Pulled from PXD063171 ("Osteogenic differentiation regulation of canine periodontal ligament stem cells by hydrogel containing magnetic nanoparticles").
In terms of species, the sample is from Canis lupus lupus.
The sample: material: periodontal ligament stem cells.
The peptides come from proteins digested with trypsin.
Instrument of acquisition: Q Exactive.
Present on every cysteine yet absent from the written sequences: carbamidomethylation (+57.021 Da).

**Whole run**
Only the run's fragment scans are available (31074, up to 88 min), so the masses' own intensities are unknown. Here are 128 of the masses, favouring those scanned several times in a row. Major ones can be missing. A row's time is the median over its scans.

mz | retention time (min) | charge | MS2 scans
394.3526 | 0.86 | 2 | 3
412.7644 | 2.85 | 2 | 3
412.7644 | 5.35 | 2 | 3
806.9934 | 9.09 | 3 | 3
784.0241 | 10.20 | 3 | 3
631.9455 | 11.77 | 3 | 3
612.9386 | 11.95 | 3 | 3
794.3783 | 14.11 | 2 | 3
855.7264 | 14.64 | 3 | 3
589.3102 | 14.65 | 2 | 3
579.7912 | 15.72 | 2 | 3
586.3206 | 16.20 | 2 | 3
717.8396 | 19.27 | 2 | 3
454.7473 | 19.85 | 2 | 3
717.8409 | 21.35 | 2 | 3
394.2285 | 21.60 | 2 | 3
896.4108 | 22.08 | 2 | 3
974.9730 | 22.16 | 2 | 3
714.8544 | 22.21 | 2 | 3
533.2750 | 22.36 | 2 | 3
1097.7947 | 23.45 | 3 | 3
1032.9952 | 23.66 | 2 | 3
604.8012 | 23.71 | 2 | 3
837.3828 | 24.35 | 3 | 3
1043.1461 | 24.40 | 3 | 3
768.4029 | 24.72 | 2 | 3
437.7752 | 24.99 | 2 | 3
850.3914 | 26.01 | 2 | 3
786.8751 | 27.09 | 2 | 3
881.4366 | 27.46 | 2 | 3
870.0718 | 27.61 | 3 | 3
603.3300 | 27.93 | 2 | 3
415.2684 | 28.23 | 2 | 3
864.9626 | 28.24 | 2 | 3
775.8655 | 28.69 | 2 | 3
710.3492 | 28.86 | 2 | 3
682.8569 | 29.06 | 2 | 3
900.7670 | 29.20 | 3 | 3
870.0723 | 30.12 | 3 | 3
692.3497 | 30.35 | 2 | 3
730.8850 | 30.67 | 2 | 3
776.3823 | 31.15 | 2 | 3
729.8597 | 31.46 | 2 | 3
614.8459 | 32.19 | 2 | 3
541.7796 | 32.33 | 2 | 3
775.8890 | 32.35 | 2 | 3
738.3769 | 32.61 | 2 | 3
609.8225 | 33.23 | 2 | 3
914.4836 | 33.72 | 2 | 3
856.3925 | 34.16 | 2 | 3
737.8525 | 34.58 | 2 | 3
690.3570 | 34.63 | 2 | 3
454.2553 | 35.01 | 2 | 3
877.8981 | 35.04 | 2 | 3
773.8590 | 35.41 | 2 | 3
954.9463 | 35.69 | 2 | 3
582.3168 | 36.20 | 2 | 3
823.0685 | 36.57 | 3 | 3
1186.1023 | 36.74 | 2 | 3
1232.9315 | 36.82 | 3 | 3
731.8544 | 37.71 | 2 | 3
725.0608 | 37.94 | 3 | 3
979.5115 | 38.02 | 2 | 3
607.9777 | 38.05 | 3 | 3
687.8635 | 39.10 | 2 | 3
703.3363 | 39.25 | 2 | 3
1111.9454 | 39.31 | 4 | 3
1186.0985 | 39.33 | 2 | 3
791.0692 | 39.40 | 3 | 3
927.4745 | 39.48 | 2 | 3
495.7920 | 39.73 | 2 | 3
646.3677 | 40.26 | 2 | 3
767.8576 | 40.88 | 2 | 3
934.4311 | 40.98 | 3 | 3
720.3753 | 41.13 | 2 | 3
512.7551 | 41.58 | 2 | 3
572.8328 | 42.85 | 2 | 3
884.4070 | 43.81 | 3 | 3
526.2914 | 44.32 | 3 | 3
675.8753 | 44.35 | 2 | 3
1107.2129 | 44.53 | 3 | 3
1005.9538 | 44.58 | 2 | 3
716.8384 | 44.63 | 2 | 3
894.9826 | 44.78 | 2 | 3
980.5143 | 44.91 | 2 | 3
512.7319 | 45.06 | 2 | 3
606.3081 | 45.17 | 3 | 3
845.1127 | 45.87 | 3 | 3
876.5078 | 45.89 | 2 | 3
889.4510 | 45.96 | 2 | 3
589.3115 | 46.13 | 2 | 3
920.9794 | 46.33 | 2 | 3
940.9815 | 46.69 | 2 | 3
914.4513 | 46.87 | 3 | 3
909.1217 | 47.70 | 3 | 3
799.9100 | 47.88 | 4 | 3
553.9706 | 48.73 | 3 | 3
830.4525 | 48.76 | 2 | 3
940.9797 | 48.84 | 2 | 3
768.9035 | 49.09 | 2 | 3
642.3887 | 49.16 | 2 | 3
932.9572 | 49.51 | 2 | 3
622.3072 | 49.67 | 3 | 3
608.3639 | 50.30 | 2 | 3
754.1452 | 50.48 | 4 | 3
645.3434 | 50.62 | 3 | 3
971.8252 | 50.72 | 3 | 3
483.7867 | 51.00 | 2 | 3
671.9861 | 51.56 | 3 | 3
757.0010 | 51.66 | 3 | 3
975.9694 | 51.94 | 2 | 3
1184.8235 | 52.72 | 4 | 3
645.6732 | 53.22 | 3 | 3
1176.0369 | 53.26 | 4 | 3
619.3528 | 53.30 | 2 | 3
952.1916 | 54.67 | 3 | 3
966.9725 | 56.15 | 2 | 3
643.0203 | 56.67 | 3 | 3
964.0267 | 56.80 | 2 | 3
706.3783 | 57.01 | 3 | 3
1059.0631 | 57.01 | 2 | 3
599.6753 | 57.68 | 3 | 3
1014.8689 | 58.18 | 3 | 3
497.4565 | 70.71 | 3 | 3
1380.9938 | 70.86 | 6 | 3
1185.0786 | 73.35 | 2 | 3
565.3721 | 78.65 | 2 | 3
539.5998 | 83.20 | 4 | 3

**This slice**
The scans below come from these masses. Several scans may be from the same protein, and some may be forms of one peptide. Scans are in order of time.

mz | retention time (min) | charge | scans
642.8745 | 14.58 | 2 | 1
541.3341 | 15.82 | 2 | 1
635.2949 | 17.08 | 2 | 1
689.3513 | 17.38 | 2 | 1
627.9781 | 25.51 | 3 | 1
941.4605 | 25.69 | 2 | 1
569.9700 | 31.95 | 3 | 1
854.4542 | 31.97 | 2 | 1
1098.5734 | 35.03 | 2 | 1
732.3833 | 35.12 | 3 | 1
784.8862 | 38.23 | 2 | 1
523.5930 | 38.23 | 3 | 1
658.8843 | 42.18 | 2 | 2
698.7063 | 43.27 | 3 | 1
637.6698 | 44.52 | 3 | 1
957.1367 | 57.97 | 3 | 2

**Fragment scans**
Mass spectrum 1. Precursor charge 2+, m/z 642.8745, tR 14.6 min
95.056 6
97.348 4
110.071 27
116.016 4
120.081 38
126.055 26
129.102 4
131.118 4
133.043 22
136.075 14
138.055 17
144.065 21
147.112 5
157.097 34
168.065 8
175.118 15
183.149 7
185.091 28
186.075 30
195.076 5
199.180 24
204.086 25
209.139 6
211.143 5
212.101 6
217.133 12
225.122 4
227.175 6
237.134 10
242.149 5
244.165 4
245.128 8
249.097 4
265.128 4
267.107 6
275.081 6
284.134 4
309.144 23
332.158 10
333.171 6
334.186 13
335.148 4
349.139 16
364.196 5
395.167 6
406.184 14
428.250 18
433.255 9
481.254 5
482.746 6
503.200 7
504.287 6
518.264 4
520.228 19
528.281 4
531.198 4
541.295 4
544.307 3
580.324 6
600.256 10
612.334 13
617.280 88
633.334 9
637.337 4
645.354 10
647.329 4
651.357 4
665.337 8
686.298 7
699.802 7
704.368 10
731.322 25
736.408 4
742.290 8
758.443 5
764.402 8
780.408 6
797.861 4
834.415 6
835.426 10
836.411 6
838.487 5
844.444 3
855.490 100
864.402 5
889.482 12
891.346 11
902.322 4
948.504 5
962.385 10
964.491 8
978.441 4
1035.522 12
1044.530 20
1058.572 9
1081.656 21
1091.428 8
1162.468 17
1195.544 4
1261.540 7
Identified fragments:
mz,ion
147.112,y1
244.165,y2
544.307,y5
645.354,y6
758.443,y7
855.490,y8
428.250,y8 2+
227.175,b2
129.102,y1-H2O
199.180,a2
138.055,HexNAc fragment
144.065,HexNAc fragment
168.065,HexNAc-2H2O
186.075,HexNAc-H2O
204.086,HexNAc
1081.656,Y0
541.295,int PLTTQ
612.334,int PLTTQA
Proposed peptide: LIPLTTQAPK and O-linked sugar of composition HexNAc1 (+203.079 Da), position not fixed by the fragments (strong, 90%)
Source protein: a variant or close relative of Collagen alpha-1(XII) chain (COL12A1, A0A8P0NS68)

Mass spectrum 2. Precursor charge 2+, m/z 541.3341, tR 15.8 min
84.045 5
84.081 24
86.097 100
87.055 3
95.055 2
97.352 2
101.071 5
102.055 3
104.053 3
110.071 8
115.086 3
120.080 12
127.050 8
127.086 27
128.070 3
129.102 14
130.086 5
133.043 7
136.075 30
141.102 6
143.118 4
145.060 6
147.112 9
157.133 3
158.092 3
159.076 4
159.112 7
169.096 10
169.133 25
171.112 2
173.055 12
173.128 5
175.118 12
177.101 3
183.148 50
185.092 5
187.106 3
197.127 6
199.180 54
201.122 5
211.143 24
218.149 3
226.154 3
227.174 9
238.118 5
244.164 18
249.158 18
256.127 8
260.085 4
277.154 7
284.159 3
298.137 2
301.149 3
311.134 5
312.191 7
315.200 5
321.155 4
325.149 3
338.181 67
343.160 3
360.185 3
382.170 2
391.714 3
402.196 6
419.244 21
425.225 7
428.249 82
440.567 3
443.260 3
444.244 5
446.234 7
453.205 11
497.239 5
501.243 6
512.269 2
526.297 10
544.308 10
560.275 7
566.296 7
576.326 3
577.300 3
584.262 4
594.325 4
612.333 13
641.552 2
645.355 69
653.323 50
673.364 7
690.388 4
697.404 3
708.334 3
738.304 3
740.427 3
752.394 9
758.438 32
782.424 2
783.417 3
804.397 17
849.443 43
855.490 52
Identified fragments:
mz,ion
147.112,y1
244.164,y2
315.200,y3
443.260,y4
544.308,y5
645.355,y6
758.438,y7
855.490,y8
428.249,y8 2+
227.174,b2
129.102,y1-H2O
130.086,y1-NH3
226.154,y2-H2O
526.297,y5-H2O
740.427,y7-H2O
419.244,y8-H2O 2+
199.180,a2
301.149,int TQA
312.191,int PLT
402.196,int TTQA
444.244,int LTTQ
612.333,int PLTTQA
84.045,imm Q-NH3
84.081,imm K-NH3
86.097,imm L/I
101.071,imm Q
Proposed peptide: LIPLTTQAPK (very strong, 99%)
Source protein: a variant or close relative of Collagen alpha-1(XII) chain (COL12A1, A0A8P0NS68)

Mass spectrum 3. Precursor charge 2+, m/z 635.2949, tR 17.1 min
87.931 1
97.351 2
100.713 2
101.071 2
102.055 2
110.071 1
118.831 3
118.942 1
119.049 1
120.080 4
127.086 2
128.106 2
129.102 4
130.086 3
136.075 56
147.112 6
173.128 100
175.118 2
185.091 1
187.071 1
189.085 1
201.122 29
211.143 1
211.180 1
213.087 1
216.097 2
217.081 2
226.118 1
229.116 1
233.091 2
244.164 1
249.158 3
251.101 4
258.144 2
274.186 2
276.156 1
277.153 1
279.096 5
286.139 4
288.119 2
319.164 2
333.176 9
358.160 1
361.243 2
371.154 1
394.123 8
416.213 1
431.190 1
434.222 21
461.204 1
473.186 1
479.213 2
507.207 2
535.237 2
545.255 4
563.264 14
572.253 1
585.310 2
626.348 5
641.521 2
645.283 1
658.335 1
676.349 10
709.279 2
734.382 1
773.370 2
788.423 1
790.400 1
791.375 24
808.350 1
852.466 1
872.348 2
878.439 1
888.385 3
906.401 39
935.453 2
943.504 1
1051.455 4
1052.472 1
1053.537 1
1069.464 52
Identified fragments:
mz,ion
147.112,y1
276.156,y2
333.176,y3
434.222,y4
563.264,y5
676.349,y6
791.375,y7
906.401,y8
1069.464,y9
535.237,y9 2+
201.122,b2
479.213,b4
129.102,y1-H2O
130.086,y1-NH3
258.144,y2-H2O
416.213,y4-H2O
545.255,y5-H2O
658.335,y6-H2O
773.370,y7-H2O
888.385,y8-H2O
1051.455,y9-H2O
461.204,b4-H2O
173.128,a2
187.071,int GE
229.116,int DI
249.158,int LY-CO
251.101,int YD-CO
277.153,int LY
279.096,int YD
288.119,int ETG
358.160,int DIE
394.123,int YDD
473.186,int DDIE
507.207,int LYDD
102.055,imm E
136.075,imm Y
Proposed peptide: SLYDDIETGEK (very strong, 99%)
Source protein: Collagen alpha-1(XII) chain (COL12A1, A0A8P0NS68)

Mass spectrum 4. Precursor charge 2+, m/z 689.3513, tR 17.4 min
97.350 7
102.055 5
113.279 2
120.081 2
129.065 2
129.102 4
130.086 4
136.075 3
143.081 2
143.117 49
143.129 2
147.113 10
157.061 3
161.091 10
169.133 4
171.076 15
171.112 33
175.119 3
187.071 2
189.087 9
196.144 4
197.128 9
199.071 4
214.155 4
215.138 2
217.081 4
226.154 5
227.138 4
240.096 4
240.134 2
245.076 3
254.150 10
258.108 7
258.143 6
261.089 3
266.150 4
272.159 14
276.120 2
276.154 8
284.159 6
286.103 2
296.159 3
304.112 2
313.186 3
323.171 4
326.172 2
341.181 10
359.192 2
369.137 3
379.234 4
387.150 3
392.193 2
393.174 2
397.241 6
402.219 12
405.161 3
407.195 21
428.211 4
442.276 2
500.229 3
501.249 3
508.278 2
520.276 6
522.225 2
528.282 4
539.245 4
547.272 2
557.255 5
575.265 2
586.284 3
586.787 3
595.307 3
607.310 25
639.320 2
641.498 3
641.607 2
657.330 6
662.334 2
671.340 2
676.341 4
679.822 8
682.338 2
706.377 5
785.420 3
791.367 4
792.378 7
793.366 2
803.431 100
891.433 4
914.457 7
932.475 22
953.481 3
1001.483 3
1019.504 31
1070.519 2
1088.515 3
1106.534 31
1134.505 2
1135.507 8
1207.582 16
Identified fragments:
mz,ion
147.113,y1
276.154,y2
407.195,y3
520.276,y4
607.310,y5
706.377,y6
803.431,y7
402.219,y7 2+
932.475,y8
1019.504,y9
1106.534,y10
1207.582,y11
171.112,b2
272.159,b3
359.192,b4
575.265,b6
129.102,y1-H2O
130.086,y1-NH3
258.143,y2-H2O
785.420,y7-H2O
914.457,y8-H2O
501.249,y9-H2O 2+
254.150,b3-H2O
341.181,b4-H2O
428.211,b5-H2O
557.255,b6-H2O
143.117,a2
547.272,a6
161.091,int TS-CO
169.133,int PV-CO
171.076,int TS-H2O
189.087,int TS
197.128,int PV
199.071,int SE-H2O
215.138,int LT
217.081,int SE
258.108,int TSS-H2O
261.089,int ME
266.150,int PVS-H2O
276.120,int TSS
284.159,int PVS
286.103,int SSE-H2O
304.112,int SSE
326.172,int EPV
397.241,int PVSI
405.161,int TSSE
528.282,int PVSIM
102.055,imm E
Proposed peptide: GLTSSEPVSIMEK (very strong, 99%)
Source protein: Collagen alpha-1(XII) chain (COL12A1, A0A8P0NS68)

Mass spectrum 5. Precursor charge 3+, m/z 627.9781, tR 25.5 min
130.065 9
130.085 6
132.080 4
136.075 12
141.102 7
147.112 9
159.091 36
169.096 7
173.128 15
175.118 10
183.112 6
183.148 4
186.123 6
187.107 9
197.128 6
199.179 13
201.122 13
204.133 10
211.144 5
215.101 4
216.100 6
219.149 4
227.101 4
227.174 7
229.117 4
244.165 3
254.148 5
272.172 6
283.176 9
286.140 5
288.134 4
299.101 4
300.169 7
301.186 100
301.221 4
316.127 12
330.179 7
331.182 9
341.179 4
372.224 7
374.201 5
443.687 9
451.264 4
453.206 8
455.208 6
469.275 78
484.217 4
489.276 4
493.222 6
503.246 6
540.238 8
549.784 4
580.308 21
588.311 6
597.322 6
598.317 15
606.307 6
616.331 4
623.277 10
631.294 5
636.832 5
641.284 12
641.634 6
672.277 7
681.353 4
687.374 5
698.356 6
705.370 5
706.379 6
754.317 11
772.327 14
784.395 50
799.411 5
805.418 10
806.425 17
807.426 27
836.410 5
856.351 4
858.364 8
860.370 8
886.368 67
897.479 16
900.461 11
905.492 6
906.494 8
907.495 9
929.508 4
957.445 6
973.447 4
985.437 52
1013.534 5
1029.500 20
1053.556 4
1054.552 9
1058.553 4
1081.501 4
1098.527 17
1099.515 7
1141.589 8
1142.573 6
Identified fragments:
mz,ion
147.112,y1
204.133,y2
301.186,y3
372.224,y4
469.275,y5
598.317,y6
784.395,y7
897.479,y8
215.101,b2
453.206,b4
540.238,b5
641.284,b6
772.327,b7
886.368,b8
443.687,b8 2+
985.437,b9
493.222,b9 2+
1098.527,b10
130.085,y1-NH3
186.123,y2-H2O
283.176,y3-H2O
580.308,y6-H2O
623.277,b6-H2O
754.317,b7-H2O
484.217,b9-H2O 2+
1081.501,b10-NH3
187.107,a2
957.445,a9
141.102,int PA-CO
169.096,int PA
173.128,int VT-CO
183.112,int VT-H2O
201.122,int VT
227.101,int EP
288.134,int WE-CO
300.169,int LW
316.127,int WE
159.091,imm W
Proposed peptide: DVTHSTMNVLWEPAPGK (very strong, 99%)
Source protein: Collagen alpha-1(XII) chain (COL12A1, A0A8P0NS68)

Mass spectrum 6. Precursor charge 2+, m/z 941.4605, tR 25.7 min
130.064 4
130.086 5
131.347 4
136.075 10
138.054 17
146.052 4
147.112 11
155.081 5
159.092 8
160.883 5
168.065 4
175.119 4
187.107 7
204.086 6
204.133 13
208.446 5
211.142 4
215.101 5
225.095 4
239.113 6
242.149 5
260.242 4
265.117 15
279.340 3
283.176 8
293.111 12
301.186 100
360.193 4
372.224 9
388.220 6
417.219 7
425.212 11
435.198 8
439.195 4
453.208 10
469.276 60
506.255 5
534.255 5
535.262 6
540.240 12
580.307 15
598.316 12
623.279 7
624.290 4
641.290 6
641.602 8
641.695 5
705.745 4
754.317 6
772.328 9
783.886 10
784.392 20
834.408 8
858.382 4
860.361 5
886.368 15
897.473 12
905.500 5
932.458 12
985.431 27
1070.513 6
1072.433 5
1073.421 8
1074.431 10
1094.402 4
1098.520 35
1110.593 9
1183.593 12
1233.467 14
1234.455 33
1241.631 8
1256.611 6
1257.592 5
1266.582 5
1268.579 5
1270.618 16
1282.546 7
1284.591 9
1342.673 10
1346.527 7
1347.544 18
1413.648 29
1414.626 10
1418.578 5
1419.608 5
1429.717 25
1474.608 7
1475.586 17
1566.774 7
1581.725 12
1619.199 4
The same neutral mass as scan 5, in a different charge state and at about the same time. The peaks in common include that scan's y1, y2, y3, y4, y5, y6, y7 and y8.
Identified fragments:
mz,ion
147.112,y1
204.133,y2
301.186,y3
372.224,y4
469.276,y5
598.316,y6
784.392,y7
897.473,y8
1110.593,y10
1241.631,y11
1342.673,y12
1429.717,y13
1566.774,y14
783.886,y14 2+
834.408,y15 2+
215.101,b2
453.208,b4
540.240,b5
641.290,b6
772.328,b7
886.368,b8
985.431,b9
1098.520,b10
1284.591,b11
1413.648,b12
1581.725,b14
130.086,y1-NH3
283.176,y3-H2O
580.307,y6-H2O
435.198,b4-H2O
623.279,b6-H2O
754.317,b7-H2O
1266.582,b11-H2O
187.107,a2
425.212,a4
1256.611,a11
932.458,prec-H2O 2+
155.081,int PG
225.095,int HS
239.113,int TH
159.092,imm W
Proposed peptide: DVTHSTMNVLWEPAPGK (very strong, 99%)
Source protein: Collagen alpha-1(XII) chain (COL12A1, A0A8P0NS68)

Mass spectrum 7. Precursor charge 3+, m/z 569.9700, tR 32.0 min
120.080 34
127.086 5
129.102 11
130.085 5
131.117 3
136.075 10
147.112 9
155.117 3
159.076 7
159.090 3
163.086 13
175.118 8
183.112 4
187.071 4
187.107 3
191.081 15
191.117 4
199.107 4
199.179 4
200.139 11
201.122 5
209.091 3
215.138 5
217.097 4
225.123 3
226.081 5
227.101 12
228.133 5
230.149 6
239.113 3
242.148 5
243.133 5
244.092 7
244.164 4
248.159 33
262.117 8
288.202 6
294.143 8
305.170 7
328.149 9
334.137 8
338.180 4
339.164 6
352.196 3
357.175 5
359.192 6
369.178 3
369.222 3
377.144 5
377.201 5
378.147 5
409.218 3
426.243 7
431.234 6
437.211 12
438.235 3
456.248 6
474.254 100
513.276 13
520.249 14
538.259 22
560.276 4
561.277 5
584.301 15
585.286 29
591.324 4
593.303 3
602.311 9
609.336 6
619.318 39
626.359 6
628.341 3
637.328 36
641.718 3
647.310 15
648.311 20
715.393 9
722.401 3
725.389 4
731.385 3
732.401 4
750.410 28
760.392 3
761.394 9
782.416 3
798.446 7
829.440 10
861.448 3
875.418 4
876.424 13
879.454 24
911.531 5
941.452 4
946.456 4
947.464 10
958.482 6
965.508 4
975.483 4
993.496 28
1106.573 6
Identified fragments:
mz,ion
147.112,y1
248.159,y2
377.201,y3
474.254,y4
602.311,y5
715.393,y6
829.440,y7
958.482,y8
187.071,b2
437.211,b4
538.259,b5
637.328,b6
750.410,b7
879.454,b8
993.496,b9
1106.573,b10
129.102,y1-H2O
130.085,y1-NH3
230.149,y2-H2O
359.192,y3-H2O
584.301,y5-H2O
585.286,y5-NH3
941.452,y8-NH3
520.249,b5-H2O
619.318,b6-H2O
732.401,b7-H2O
861.448,b8-H2O
975.483,b9-H2O
159.076,a2
409.218,a4
609.336,a6
183.112,int TV-H2O
199.107,int PE-CO
200.139,int NL-CO
201.122,int TV
209.091,int PE-H2O
215.138,int IE-CO
225.123,int IE-H2O
226.081,int EN-H2O
227.101,int PE
228.133,int NL
239.113,int HT
242.148,int LQ
243.133,int IE
244.092,int EN
328.149,int PET
338.180,int HTV
339.164,int IEN-H2O
352.196,int IHT
357.175,int IEN
Proposed peptide: DAIHTVIENLQPETK (very strong, 99%)
Source protein: Collagen alpha-1(XII) chain (COL12A1, A0A8P0NS68)

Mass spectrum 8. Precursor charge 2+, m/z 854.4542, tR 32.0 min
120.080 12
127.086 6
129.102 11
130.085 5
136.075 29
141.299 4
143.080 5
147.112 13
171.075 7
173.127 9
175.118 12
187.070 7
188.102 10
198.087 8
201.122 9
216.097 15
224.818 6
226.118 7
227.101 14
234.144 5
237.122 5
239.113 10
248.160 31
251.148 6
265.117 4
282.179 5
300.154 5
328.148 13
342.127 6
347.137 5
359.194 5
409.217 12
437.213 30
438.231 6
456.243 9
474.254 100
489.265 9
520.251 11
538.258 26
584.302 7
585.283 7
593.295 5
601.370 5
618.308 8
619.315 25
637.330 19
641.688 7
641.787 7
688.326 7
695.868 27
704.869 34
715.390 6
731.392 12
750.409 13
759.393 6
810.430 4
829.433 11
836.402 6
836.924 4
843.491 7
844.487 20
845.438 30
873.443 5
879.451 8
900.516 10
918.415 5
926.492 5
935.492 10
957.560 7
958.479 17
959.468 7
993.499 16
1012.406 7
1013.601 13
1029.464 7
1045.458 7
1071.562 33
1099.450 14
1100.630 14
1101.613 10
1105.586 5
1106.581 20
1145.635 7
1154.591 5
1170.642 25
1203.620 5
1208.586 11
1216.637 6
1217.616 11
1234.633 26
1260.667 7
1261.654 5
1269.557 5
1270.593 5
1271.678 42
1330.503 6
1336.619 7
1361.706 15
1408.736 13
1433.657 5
Same neutral mass as scan 7, in a different charge state and at about the same time. Shared peaks include that scan's b9, b10, y1, y2, y4, y6, y7 and y8.
Identified fragments:
mz,ion
147.112,y1
248.160,y2
474.254,y4
715.390,y6
829.433,y7
958.479,y8
1071.562,y9
1170.642,y10
1271.678,y11
1408.736,y12
704.869,y12 2+
187.070,b2
300.154,b3
437.213,b4
538.258,b5
637.330,b6
750.409,b7
879.451,b8
993.499,b9
1106.581,b10
1234.633,b11
129.102,y1-H2O
130.085,y1-NH3
359.194,y3-H2O
456.243,y4-H2O
584.302,y5-H2O
585.283,y5-NH3
695.868,y12-H2O 2+
520.251,b5-H2O
619.315,b6-H2O
1216.637,b11-H2O
1217.616,b11-NH3
409.217,a4
845.438,prec-H2O 2+
173.127,int TV-CO
201.122,int TV
226.118,int QP
227.101,int PE
239.113,int HT
251.148,int IH
328.148,int PET
Proposed peptide: DAIHTVIENLQPETK (strong, 90%)
Source protein: Collagen alpha-1(XII) chain (COL12A1, A0A8P0NS68)

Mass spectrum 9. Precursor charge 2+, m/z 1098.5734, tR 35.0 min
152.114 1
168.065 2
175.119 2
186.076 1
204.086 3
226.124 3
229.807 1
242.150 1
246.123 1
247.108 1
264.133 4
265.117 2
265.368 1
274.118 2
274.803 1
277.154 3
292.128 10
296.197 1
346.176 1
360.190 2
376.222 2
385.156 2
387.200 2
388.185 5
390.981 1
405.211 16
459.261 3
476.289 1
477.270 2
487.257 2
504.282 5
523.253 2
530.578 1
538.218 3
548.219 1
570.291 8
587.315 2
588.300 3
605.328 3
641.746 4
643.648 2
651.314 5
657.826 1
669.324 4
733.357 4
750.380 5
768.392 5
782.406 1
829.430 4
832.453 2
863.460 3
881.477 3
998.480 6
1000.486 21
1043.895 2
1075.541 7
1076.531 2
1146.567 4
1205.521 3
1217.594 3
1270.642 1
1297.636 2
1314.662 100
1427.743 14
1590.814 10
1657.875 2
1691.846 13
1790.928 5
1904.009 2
Identified fragments:
mz,ion
175.119,y1
832.453,y7
1075.541,y10
1146.567,y11
1217.594,y12
1314.662,y13
657.826,y13 2+
1427.743,y14
1590.814,y15
1691.846,y16
1790.928,y17
1904.009,y18
292.128,b2
405.211,b3
504.282,b4
605.328,b5
768.392,b6
881.477,b7
1297.636,y13-NH3
274.118,b2-H2O
387.200,b3-H2O
388.185,b3-NH3
487.257,b4-NH3
587.315,b5-H2O
588.300,b5-NH3
750.380,b6-H2O
863.460,b7-H2O
264.133,a2
476.289,a4
247.108,int TY-H2O
265.117,int TY
277.154,int YL
376.222,int YLV
477.270,int YLVT
Proposed peptide: QYLVTYIPAAGGETQEVTVR at M+1 (very strong, 99%)
Source protein: Collagen alpha-1(XII) chain (COL12A1, A0A8P0NS68)

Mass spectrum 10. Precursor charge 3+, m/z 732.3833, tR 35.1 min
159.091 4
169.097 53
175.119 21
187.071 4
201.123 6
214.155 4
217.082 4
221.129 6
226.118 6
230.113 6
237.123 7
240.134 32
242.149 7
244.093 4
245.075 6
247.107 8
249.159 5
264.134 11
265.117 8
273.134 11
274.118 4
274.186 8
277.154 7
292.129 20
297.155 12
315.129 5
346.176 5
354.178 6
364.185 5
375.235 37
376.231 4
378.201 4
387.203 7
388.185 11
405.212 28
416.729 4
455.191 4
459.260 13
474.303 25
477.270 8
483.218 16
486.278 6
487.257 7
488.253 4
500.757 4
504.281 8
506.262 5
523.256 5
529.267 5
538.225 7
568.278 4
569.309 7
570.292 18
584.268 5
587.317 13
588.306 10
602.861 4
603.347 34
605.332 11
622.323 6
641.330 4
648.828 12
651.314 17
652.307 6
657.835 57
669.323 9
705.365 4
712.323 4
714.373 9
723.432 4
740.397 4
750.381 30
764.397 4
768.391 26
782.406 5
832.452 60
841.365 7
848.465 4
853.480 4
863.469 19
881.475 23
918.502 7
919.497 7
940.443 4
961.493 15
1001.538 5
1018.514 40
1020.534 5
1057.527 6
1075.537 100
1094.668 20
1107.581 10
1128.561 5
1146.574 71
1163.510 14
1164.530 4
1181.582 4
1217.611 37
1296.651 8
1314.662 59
Identified fragments:
mz,ion
175.119,y1
274.186,y2
375.235,y3
474.303,y4
603.347,y5
832.452,y7
416.729,y7 2+
961.493,y8
1018.514,y9
1075.537,y10
1146.574,y11
1217.611,y12
1314.662,y13
657.835,y13 2+
714.373,y14 2+
292.129,b2
405.212,b3
504.281,b4
605.332,b5
768.391,b6
881.475,b7
500.757,y9-H2O 2+
1057.527,y10-H2O
529.267,y10-H2O 2+
1128.561,y11-H2O
1296.651,y13-H2O
648.828,y13-H2O 2+
705.365,y14-H2O 2+
274.118,b2-H2O
387.203,b3-H2O
388.185,b3-NH3
487.257,b4-NH3
587.317,b5-H2O
588.306,b5-NH3
750.381,b6-H2O
863.469,b7-H2O
264.134,a2
740.397,a6
853.480,a7
169.097,int PA
187.071,int GE
201.123,int VT
230.113,int TQ
237.123,int TY-CO
240.134,int PAA
244.093,int GGE
247.107,int TY-H2O
249.159,int YL-CO
265.117,int TY
277.154,int YL
297.155,int PAAG
315.129,int AGGE
346.176,int VTY-H2O
354.178,int PAAGG
364.185,int VTY
378.201,int TYI
477.270,int YLVT
483.218,int PAAGGE
Proposed peptide: QYLVTYIPAAGGETQEVTVR (very strong, 99%)
Source protein: Collagen alpha-1(XII) chain (COL12A1, A0A8P0NS68)

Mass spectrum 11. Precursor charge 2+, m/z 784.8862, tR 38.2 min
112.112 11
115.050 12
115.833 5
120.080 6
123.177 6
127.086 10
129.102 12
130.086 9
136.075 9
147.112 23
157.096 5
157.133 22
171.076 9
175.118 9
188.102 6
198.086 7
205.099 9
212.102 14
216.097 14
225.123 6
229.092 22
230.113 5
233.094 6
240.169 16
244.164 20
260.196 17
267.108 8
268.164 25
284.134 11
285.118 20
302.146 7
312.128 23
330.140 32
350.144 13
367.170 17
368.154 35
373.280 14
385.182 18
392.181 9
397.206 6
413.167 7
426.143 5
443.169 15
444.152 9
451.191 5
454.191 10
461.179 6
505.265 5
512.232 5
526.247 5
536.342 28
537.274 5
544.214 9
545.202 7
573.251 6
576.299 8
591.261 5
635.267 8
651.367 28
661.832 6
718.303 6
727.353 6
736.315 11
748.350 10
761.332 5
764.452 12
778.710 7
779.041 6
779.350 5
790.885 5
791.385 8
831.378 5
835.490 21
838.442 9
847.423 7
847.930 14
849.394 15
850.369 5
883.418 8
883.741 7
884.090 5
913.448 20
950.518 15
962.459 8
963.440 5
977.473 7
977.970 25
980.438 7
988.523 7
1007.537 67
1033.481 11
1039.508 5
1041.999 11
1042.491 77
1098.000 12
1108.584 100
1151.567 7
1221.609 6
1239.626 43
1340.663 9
Identified fragments:
mz,ion
147.112,y1
260.196,y2
373.280,y3
536.342,y4
651.367,y5
764.452,y6
835.490,y7
950.518,y8
1007.537,y9
1108.584,y10
1239.626,y11
1340.663,y12
115.050,b2
229.092,b3
330.140,b4
461.179,b5
129.102,y1-H2O
130.086,y1-NH3
1221.609,y11-H2O
661.832,y12-H2O 2+
312.128,b4-H2O
443.169,b5-H2O
444.152,b5-NH3
544.214,b6-H2O
545.202,b6-NH3
302.146,a4
188.102,int NT-CO
198.086,int NT-H2O
205.099,int TM-CO
216.097,int NT
233.094,int TM
392.181,int IDY
505.265,int IDYL
136.075,imm Y
Proposed peptide: GGNTMTGDAIDYLIK (very strong, 99%)
Source protein: Collagen alpha-1(XII) chain (COL12A1, A0A8P0NS68)

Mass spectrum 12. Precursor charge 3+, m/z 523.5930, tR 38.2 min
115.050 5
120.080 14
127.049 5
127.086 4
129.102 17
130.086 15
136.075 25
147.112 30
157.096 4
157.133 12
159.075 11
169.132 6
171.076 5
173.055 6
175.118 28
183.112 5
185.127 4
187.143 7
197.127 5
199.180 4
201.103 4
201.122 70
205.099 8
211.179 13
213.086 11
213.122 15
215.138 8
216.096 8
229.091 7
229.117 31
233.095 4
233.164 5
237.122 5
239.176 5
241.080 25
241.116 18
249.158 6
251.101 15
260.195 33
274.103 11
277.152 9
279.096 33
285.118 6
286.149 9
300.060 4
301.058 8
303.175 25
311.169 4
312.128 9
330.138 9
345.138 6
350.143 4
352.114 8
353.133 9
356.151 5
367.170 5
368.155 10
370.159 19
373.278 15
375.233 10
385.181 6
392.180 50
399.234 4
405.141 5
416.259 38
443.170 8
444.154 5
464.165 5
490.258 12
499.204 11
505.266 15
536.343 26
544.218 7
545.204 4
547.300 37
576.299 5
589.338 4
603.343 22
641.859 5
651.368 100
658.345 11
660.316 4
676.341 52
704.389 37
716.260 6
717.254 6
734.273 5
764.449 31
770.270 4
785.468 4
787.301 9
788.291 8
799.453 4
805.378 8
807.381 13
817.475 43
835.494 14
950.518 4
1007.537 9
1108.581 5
The same neutral mass as scan 11, in a different charge state and at about the same time. Recurring here: that scan's y3, y4, y5, y6, y7, y8, y9 and y10.
Identified fragments:
mz,ion
147.112,y1
260.195,y2
373.278,y3
187.143,y3 2+
536.343,y4
651.368,y5
764.449,y6
835.494,y7
950.518,y8
1007.537,y9
1108.581,y10
115.050,b2
229.091,b3
330.138,b4
734.273,b8
129.102,y1-H2O
130.086,y1-NH3
817.475,y7-H2O
312.128,b4-H2O
443.170,b5-H2O
444.154,b5-NH3
544.218,b6-H2O
545.204,b6-NH3
716.260,b8-H2O
717.254,b8-NH3
787.301,b9-H2O
788.291,b9-NH3
274.103,int TGD
345.138,int TGDA
392.180,int IDY
405.141,int MTGD
505.266,int IDYL
136.075,imm Y
Proposed peptide: GGNTMTGDAIDYLIK (very strong, 99%)
Source protein: Collagen alpha-1(XII) chain (COL12A1, A0A8P0NS68)

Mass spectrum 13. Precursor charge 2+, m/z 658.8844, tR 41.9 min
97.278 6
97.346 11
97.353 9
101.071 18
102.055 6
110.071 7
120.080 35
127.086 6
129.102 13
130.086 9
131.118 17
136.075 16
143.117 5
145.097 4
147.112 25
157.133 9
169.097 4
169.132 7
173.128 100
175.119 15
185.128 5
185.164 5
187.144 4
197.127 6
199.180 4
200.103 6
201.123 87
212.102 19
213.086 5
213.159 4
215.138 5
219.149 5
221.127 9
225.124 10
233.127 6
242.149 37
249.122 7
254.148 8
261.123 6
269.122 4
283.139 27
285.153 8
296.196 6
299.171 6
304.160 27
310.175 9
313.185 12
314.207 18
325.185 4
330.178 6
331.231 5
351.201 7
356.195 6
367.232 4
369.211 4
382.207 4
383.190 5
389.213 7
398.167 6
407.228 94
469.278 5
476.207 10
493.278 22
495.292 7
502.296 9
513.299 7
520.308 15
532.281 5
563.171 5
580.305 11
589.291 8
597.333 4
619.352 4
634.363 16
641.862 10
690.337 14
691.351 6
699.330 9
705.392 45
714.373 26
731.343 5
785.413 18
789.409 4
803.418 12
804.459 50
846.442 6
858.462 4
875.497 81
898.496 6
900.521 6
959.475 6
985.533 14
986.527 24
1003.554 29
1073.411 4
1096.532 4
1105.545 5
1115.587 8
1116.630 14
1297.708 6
Identified fragments:
mz,ion
147.112,y1
310.175,y2
407.228,y3
520.308,y4
705.392,y6
804.459,y7
875.497,y8
1003.554,y9
1116.630,y10
201.123,b2
314.207,b3
513.299,b5
129.102,y1-H2O
130.086,y1-NH3
858.462,y8-NH3
986.527,y9-NH3
296.196,b3-H2O
495.292,b5-H2O
173.128,a2
200.103,int QA
233.127,int PY-CO
242.149,int LQ
261.123,int PY
285.153,int VAN
299.171,int QAV
313.185,int LQA
325.185,int NLP
356.195,int AVAN
101.071,imm Q
136.075,imm Y
Proposed peptide: SLLQAVANLPYK (very strong, 99%)
Source protein: Collagen alpha-1(XII) chain (COL12A1, A0A8P0NS68)

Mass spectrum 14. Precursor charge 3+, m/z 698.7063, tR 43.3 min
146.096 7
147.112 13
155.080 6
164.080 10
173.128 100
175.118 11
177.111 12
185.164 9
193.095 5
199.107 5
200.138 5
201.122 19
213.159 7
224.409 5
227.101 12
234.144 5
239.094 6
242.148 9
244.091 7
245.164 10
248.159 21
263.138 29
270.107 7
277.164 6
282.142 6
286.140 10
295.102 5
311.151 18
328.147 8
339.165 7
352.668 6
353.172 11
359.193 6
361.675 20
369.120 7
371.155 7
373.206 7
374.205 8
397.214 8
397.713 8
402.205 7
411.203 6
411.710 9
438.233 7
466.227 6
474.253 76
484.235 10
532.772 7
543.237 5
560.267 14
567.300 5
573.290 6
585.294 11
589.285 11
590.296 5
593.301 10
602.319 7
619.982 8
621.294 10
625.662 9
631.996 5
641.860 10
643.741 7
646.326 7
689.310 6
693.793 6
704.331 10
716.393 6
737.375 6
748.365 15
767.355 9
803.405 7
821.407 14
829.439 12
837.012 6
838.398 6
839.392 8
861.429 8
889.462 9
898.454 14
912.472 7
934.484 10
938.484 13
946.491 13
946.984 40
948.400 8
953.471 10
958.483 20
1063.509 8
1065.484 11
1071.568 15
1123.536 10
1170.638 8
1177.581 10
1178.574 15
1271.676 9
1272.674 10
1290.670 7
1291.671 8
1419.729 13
Identified fragments:
mz,ion
147.112,y1
248.159,y2
474.253,y4
602.319,y5
829.439,y7
958.483,y8
1071.568,y9
1170.638,y10
1271.676,y11
946.491,y17 2+
201.122,b2
821.407,b8
359.193,y3-H2O
585.294,y5-NH3
889.462,y16-NH3 2+
803.405,b8-H2O
402.205,b8-H2O 2+
737.375,b14-NH3 2+
173.128,a2
270.107,int PGD
328.147,int PET
371.155,int PGDT
484.235,int PGDTI
621.294,int PGDTIH
946.984,y17 2+ isotope
1272.674,y11 isotope
Proposed peptide: SLPGDTIHTVIENLQPETK at M+2 (very strong, 99%)
Source protein: a variant or close relative of Collagen alpha-1(XII) chain (COL12A1, A0A8P0NS68)

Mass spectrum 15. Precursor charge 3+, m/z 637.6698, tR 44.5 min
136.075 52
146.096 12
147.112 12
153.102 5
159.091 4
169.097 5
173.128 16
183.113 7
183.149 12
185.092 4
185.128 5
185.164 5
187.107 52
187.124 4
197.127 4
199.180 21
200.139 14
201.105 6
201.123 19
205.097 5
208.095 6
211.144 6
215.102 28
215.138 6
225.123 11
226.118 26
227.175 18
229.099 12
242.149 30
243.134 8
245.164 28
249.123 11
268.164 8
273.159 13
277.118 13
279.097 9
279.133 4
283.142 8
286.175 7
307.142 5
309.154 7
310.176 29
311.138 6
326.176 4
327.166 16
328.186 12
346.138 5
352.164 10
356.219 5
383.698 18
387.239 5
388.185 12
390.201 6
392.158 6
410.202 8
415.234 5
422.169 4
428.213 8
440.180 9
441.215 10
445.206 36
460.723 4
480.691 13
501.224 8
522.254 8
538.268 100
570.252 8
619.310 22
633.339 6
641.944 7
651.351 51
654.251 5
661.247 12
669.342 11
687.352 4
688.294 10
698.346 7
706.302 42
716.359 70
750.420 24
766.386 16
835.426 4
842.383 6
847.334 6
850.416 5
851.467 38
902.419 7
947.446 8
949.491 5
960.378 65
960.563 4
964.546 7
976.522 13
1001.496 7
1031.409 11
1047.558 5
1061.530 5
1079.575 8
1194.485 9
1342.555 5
Identified fragments:
mz,ion
147.112,y1
310.176,y2
441.215,y3
538.268,y4
651.351,y5
326.176,y5 2+
750.420,y6
851.467,y7
964.546,y8
1079.575,y9
835.426,y14 2+
242.149,b2
947.446,b8
225.123,b2-NH3
309.154,int PQT-H2O
327.166,int PQT
428.213,int PQTT
706.302,int PQTTYD
136.075,imm Y
Proposed peptide: LQPQTTYDITVLPMYK (very strong, 99%)
Source protein: Collagen alpha-1(XII) chain (COL12A1, A0A8P0NS68)

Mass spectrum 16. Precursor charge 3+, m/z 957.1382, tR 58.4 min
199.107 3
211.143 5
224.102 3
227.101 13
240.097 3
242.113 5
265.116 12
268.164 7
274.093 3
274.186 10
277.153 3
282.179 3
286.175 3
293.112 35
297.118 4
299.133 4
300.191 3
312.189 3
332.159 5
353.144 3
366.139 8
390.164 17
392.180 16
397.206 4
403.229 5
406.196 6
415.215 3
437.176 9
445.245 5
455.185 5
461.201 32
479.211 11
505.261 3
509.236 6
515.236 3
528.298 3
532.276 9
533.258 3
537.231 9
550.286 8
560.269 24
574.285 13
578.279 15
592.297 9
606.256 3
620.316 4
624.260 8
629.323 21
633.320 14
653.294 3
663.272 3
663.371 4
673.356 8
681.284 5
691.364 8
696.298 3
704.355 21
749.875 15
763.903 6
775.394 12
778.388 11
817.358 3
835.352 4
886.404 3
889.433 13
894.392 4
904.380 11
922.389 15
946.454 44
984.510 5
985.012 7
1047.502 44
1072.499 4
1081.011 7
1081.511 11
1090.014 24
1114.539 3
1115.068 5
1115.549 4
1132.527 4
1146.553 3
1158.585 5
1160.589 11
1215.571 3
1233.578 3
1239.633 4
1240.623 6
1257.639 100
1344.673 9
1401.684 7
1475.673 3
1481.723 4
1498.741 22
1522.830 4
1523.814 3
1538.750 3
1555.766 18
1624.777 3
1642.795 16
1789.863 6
Identified fragments:
mz,ion
274.186,y2
403.229,y3
532.276,y4
633.320,y5
704.355,y6
775.394,y7
889.433,y8
946.454,y9
1047.502,y10
1160.589,y11
1257.639,y12
629.323,y12 2+
1344.673,y13
1401.684,y14
1498.741,y15
749.875,y15 2+
1555.766,y16
778.388,y16 2+
1642.795,y17
1789.863,y18
1090.014,y21 2+
1146.553,y22 2+
293.112,b2
392.180,b3
479.211,b4
578.279,b5
691.364,b6
1240.623,y12-NH3
620.316,y12-H2O 2+
1481.723,y15-NH3
1538.750,y16-NH3
1624.777,y17-H2O
1081.011,y21-H2O 2+
1081.511,y21-NH3 2+
461.201,b4-H2O
560.269,b5-H2O
673.356,b6-H2O
265.116,a2
550.286,a5
663.371,a6
199.107,int PE-CO
211.143,int IP
224.102,int SGP-H2O
227.101,int PE
242.113,int SGP
268.164,int VSV-H2O
282.179,int SVI-H2O
286.175,int VSV
299.133,int SGPG
300.191,int SVI
312.189,int PLT
390.164,int PEY
415.215,int EVSV
537.231,int PEYF
624.260,int PEYFS
681.284,int PEYFSG
Proposed peptide: YEVSVIPEYFSGPGSPLTGNAATEEVR (very strong, 99%)
Source protein: Collagen alpha-1(XII) chain (COL12A1, A0A8P0NS68)

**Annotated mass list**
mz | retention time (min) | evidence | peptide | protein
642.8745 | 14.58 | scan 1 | LIPLTTQAPK and O-linked sugar of composition HexNAc1 (+203.079 Da), position not fixed by the fragments | a variant or close relative of COL12A1
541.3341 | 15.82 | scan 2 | LIPLTTQAPK | a variant or close relative of COL12A1
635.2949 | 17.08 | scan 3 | SLYDDIETGEK | COL12A1
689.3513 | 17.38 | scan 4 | GLTSSEPVSIMEK | COL12A1
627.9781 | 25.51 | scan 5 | DVTHSTMNVLWEPAPGK | COL12A1
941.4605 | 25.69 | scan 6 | DVTHSTMNVLWEPAPGK | COL12A1
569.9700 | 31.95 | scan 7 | DAIHTVIENLQPETK | COL12A1
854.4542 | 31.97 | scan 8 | DAIHTVIENLQPETK | COL12A1
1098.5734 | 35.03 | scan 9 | QYLVTYIPAAGGETQEVTVR at M+1 | COL12A1
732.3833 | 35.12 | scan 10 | QYLVTYIPAAGGETQEVTVR | COL12A1
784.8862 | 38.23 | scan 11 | GGNTMTGDAIDYLIK | COL12A1
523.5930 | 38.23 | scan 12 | GGNTMTGDAIDYLIK | COL12A1
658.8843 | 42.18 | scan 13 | SLLQAVANLPYK | COL12A1
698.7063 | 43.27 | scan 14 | SLPGDTIHTVIENLQPETK at M+2 | a variant or close relative of COL12A1
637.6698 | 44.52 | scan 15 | LQPQTTYDITVLPMYK | COL12A1
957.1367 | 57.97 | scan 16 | YEVSVIPEYFSGPGSPLTGNAATEEVR | COL12A1

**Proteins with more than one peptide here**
- Scans 1, 2, 3, 4, 5, 6, 7, 8, 9, 10, 11, 12, 13, 14, 15 and 16: 11 peptides of Collagen alpha-1(XII) chain (COL12A1, A0A8P0NS68) or of its close relatives.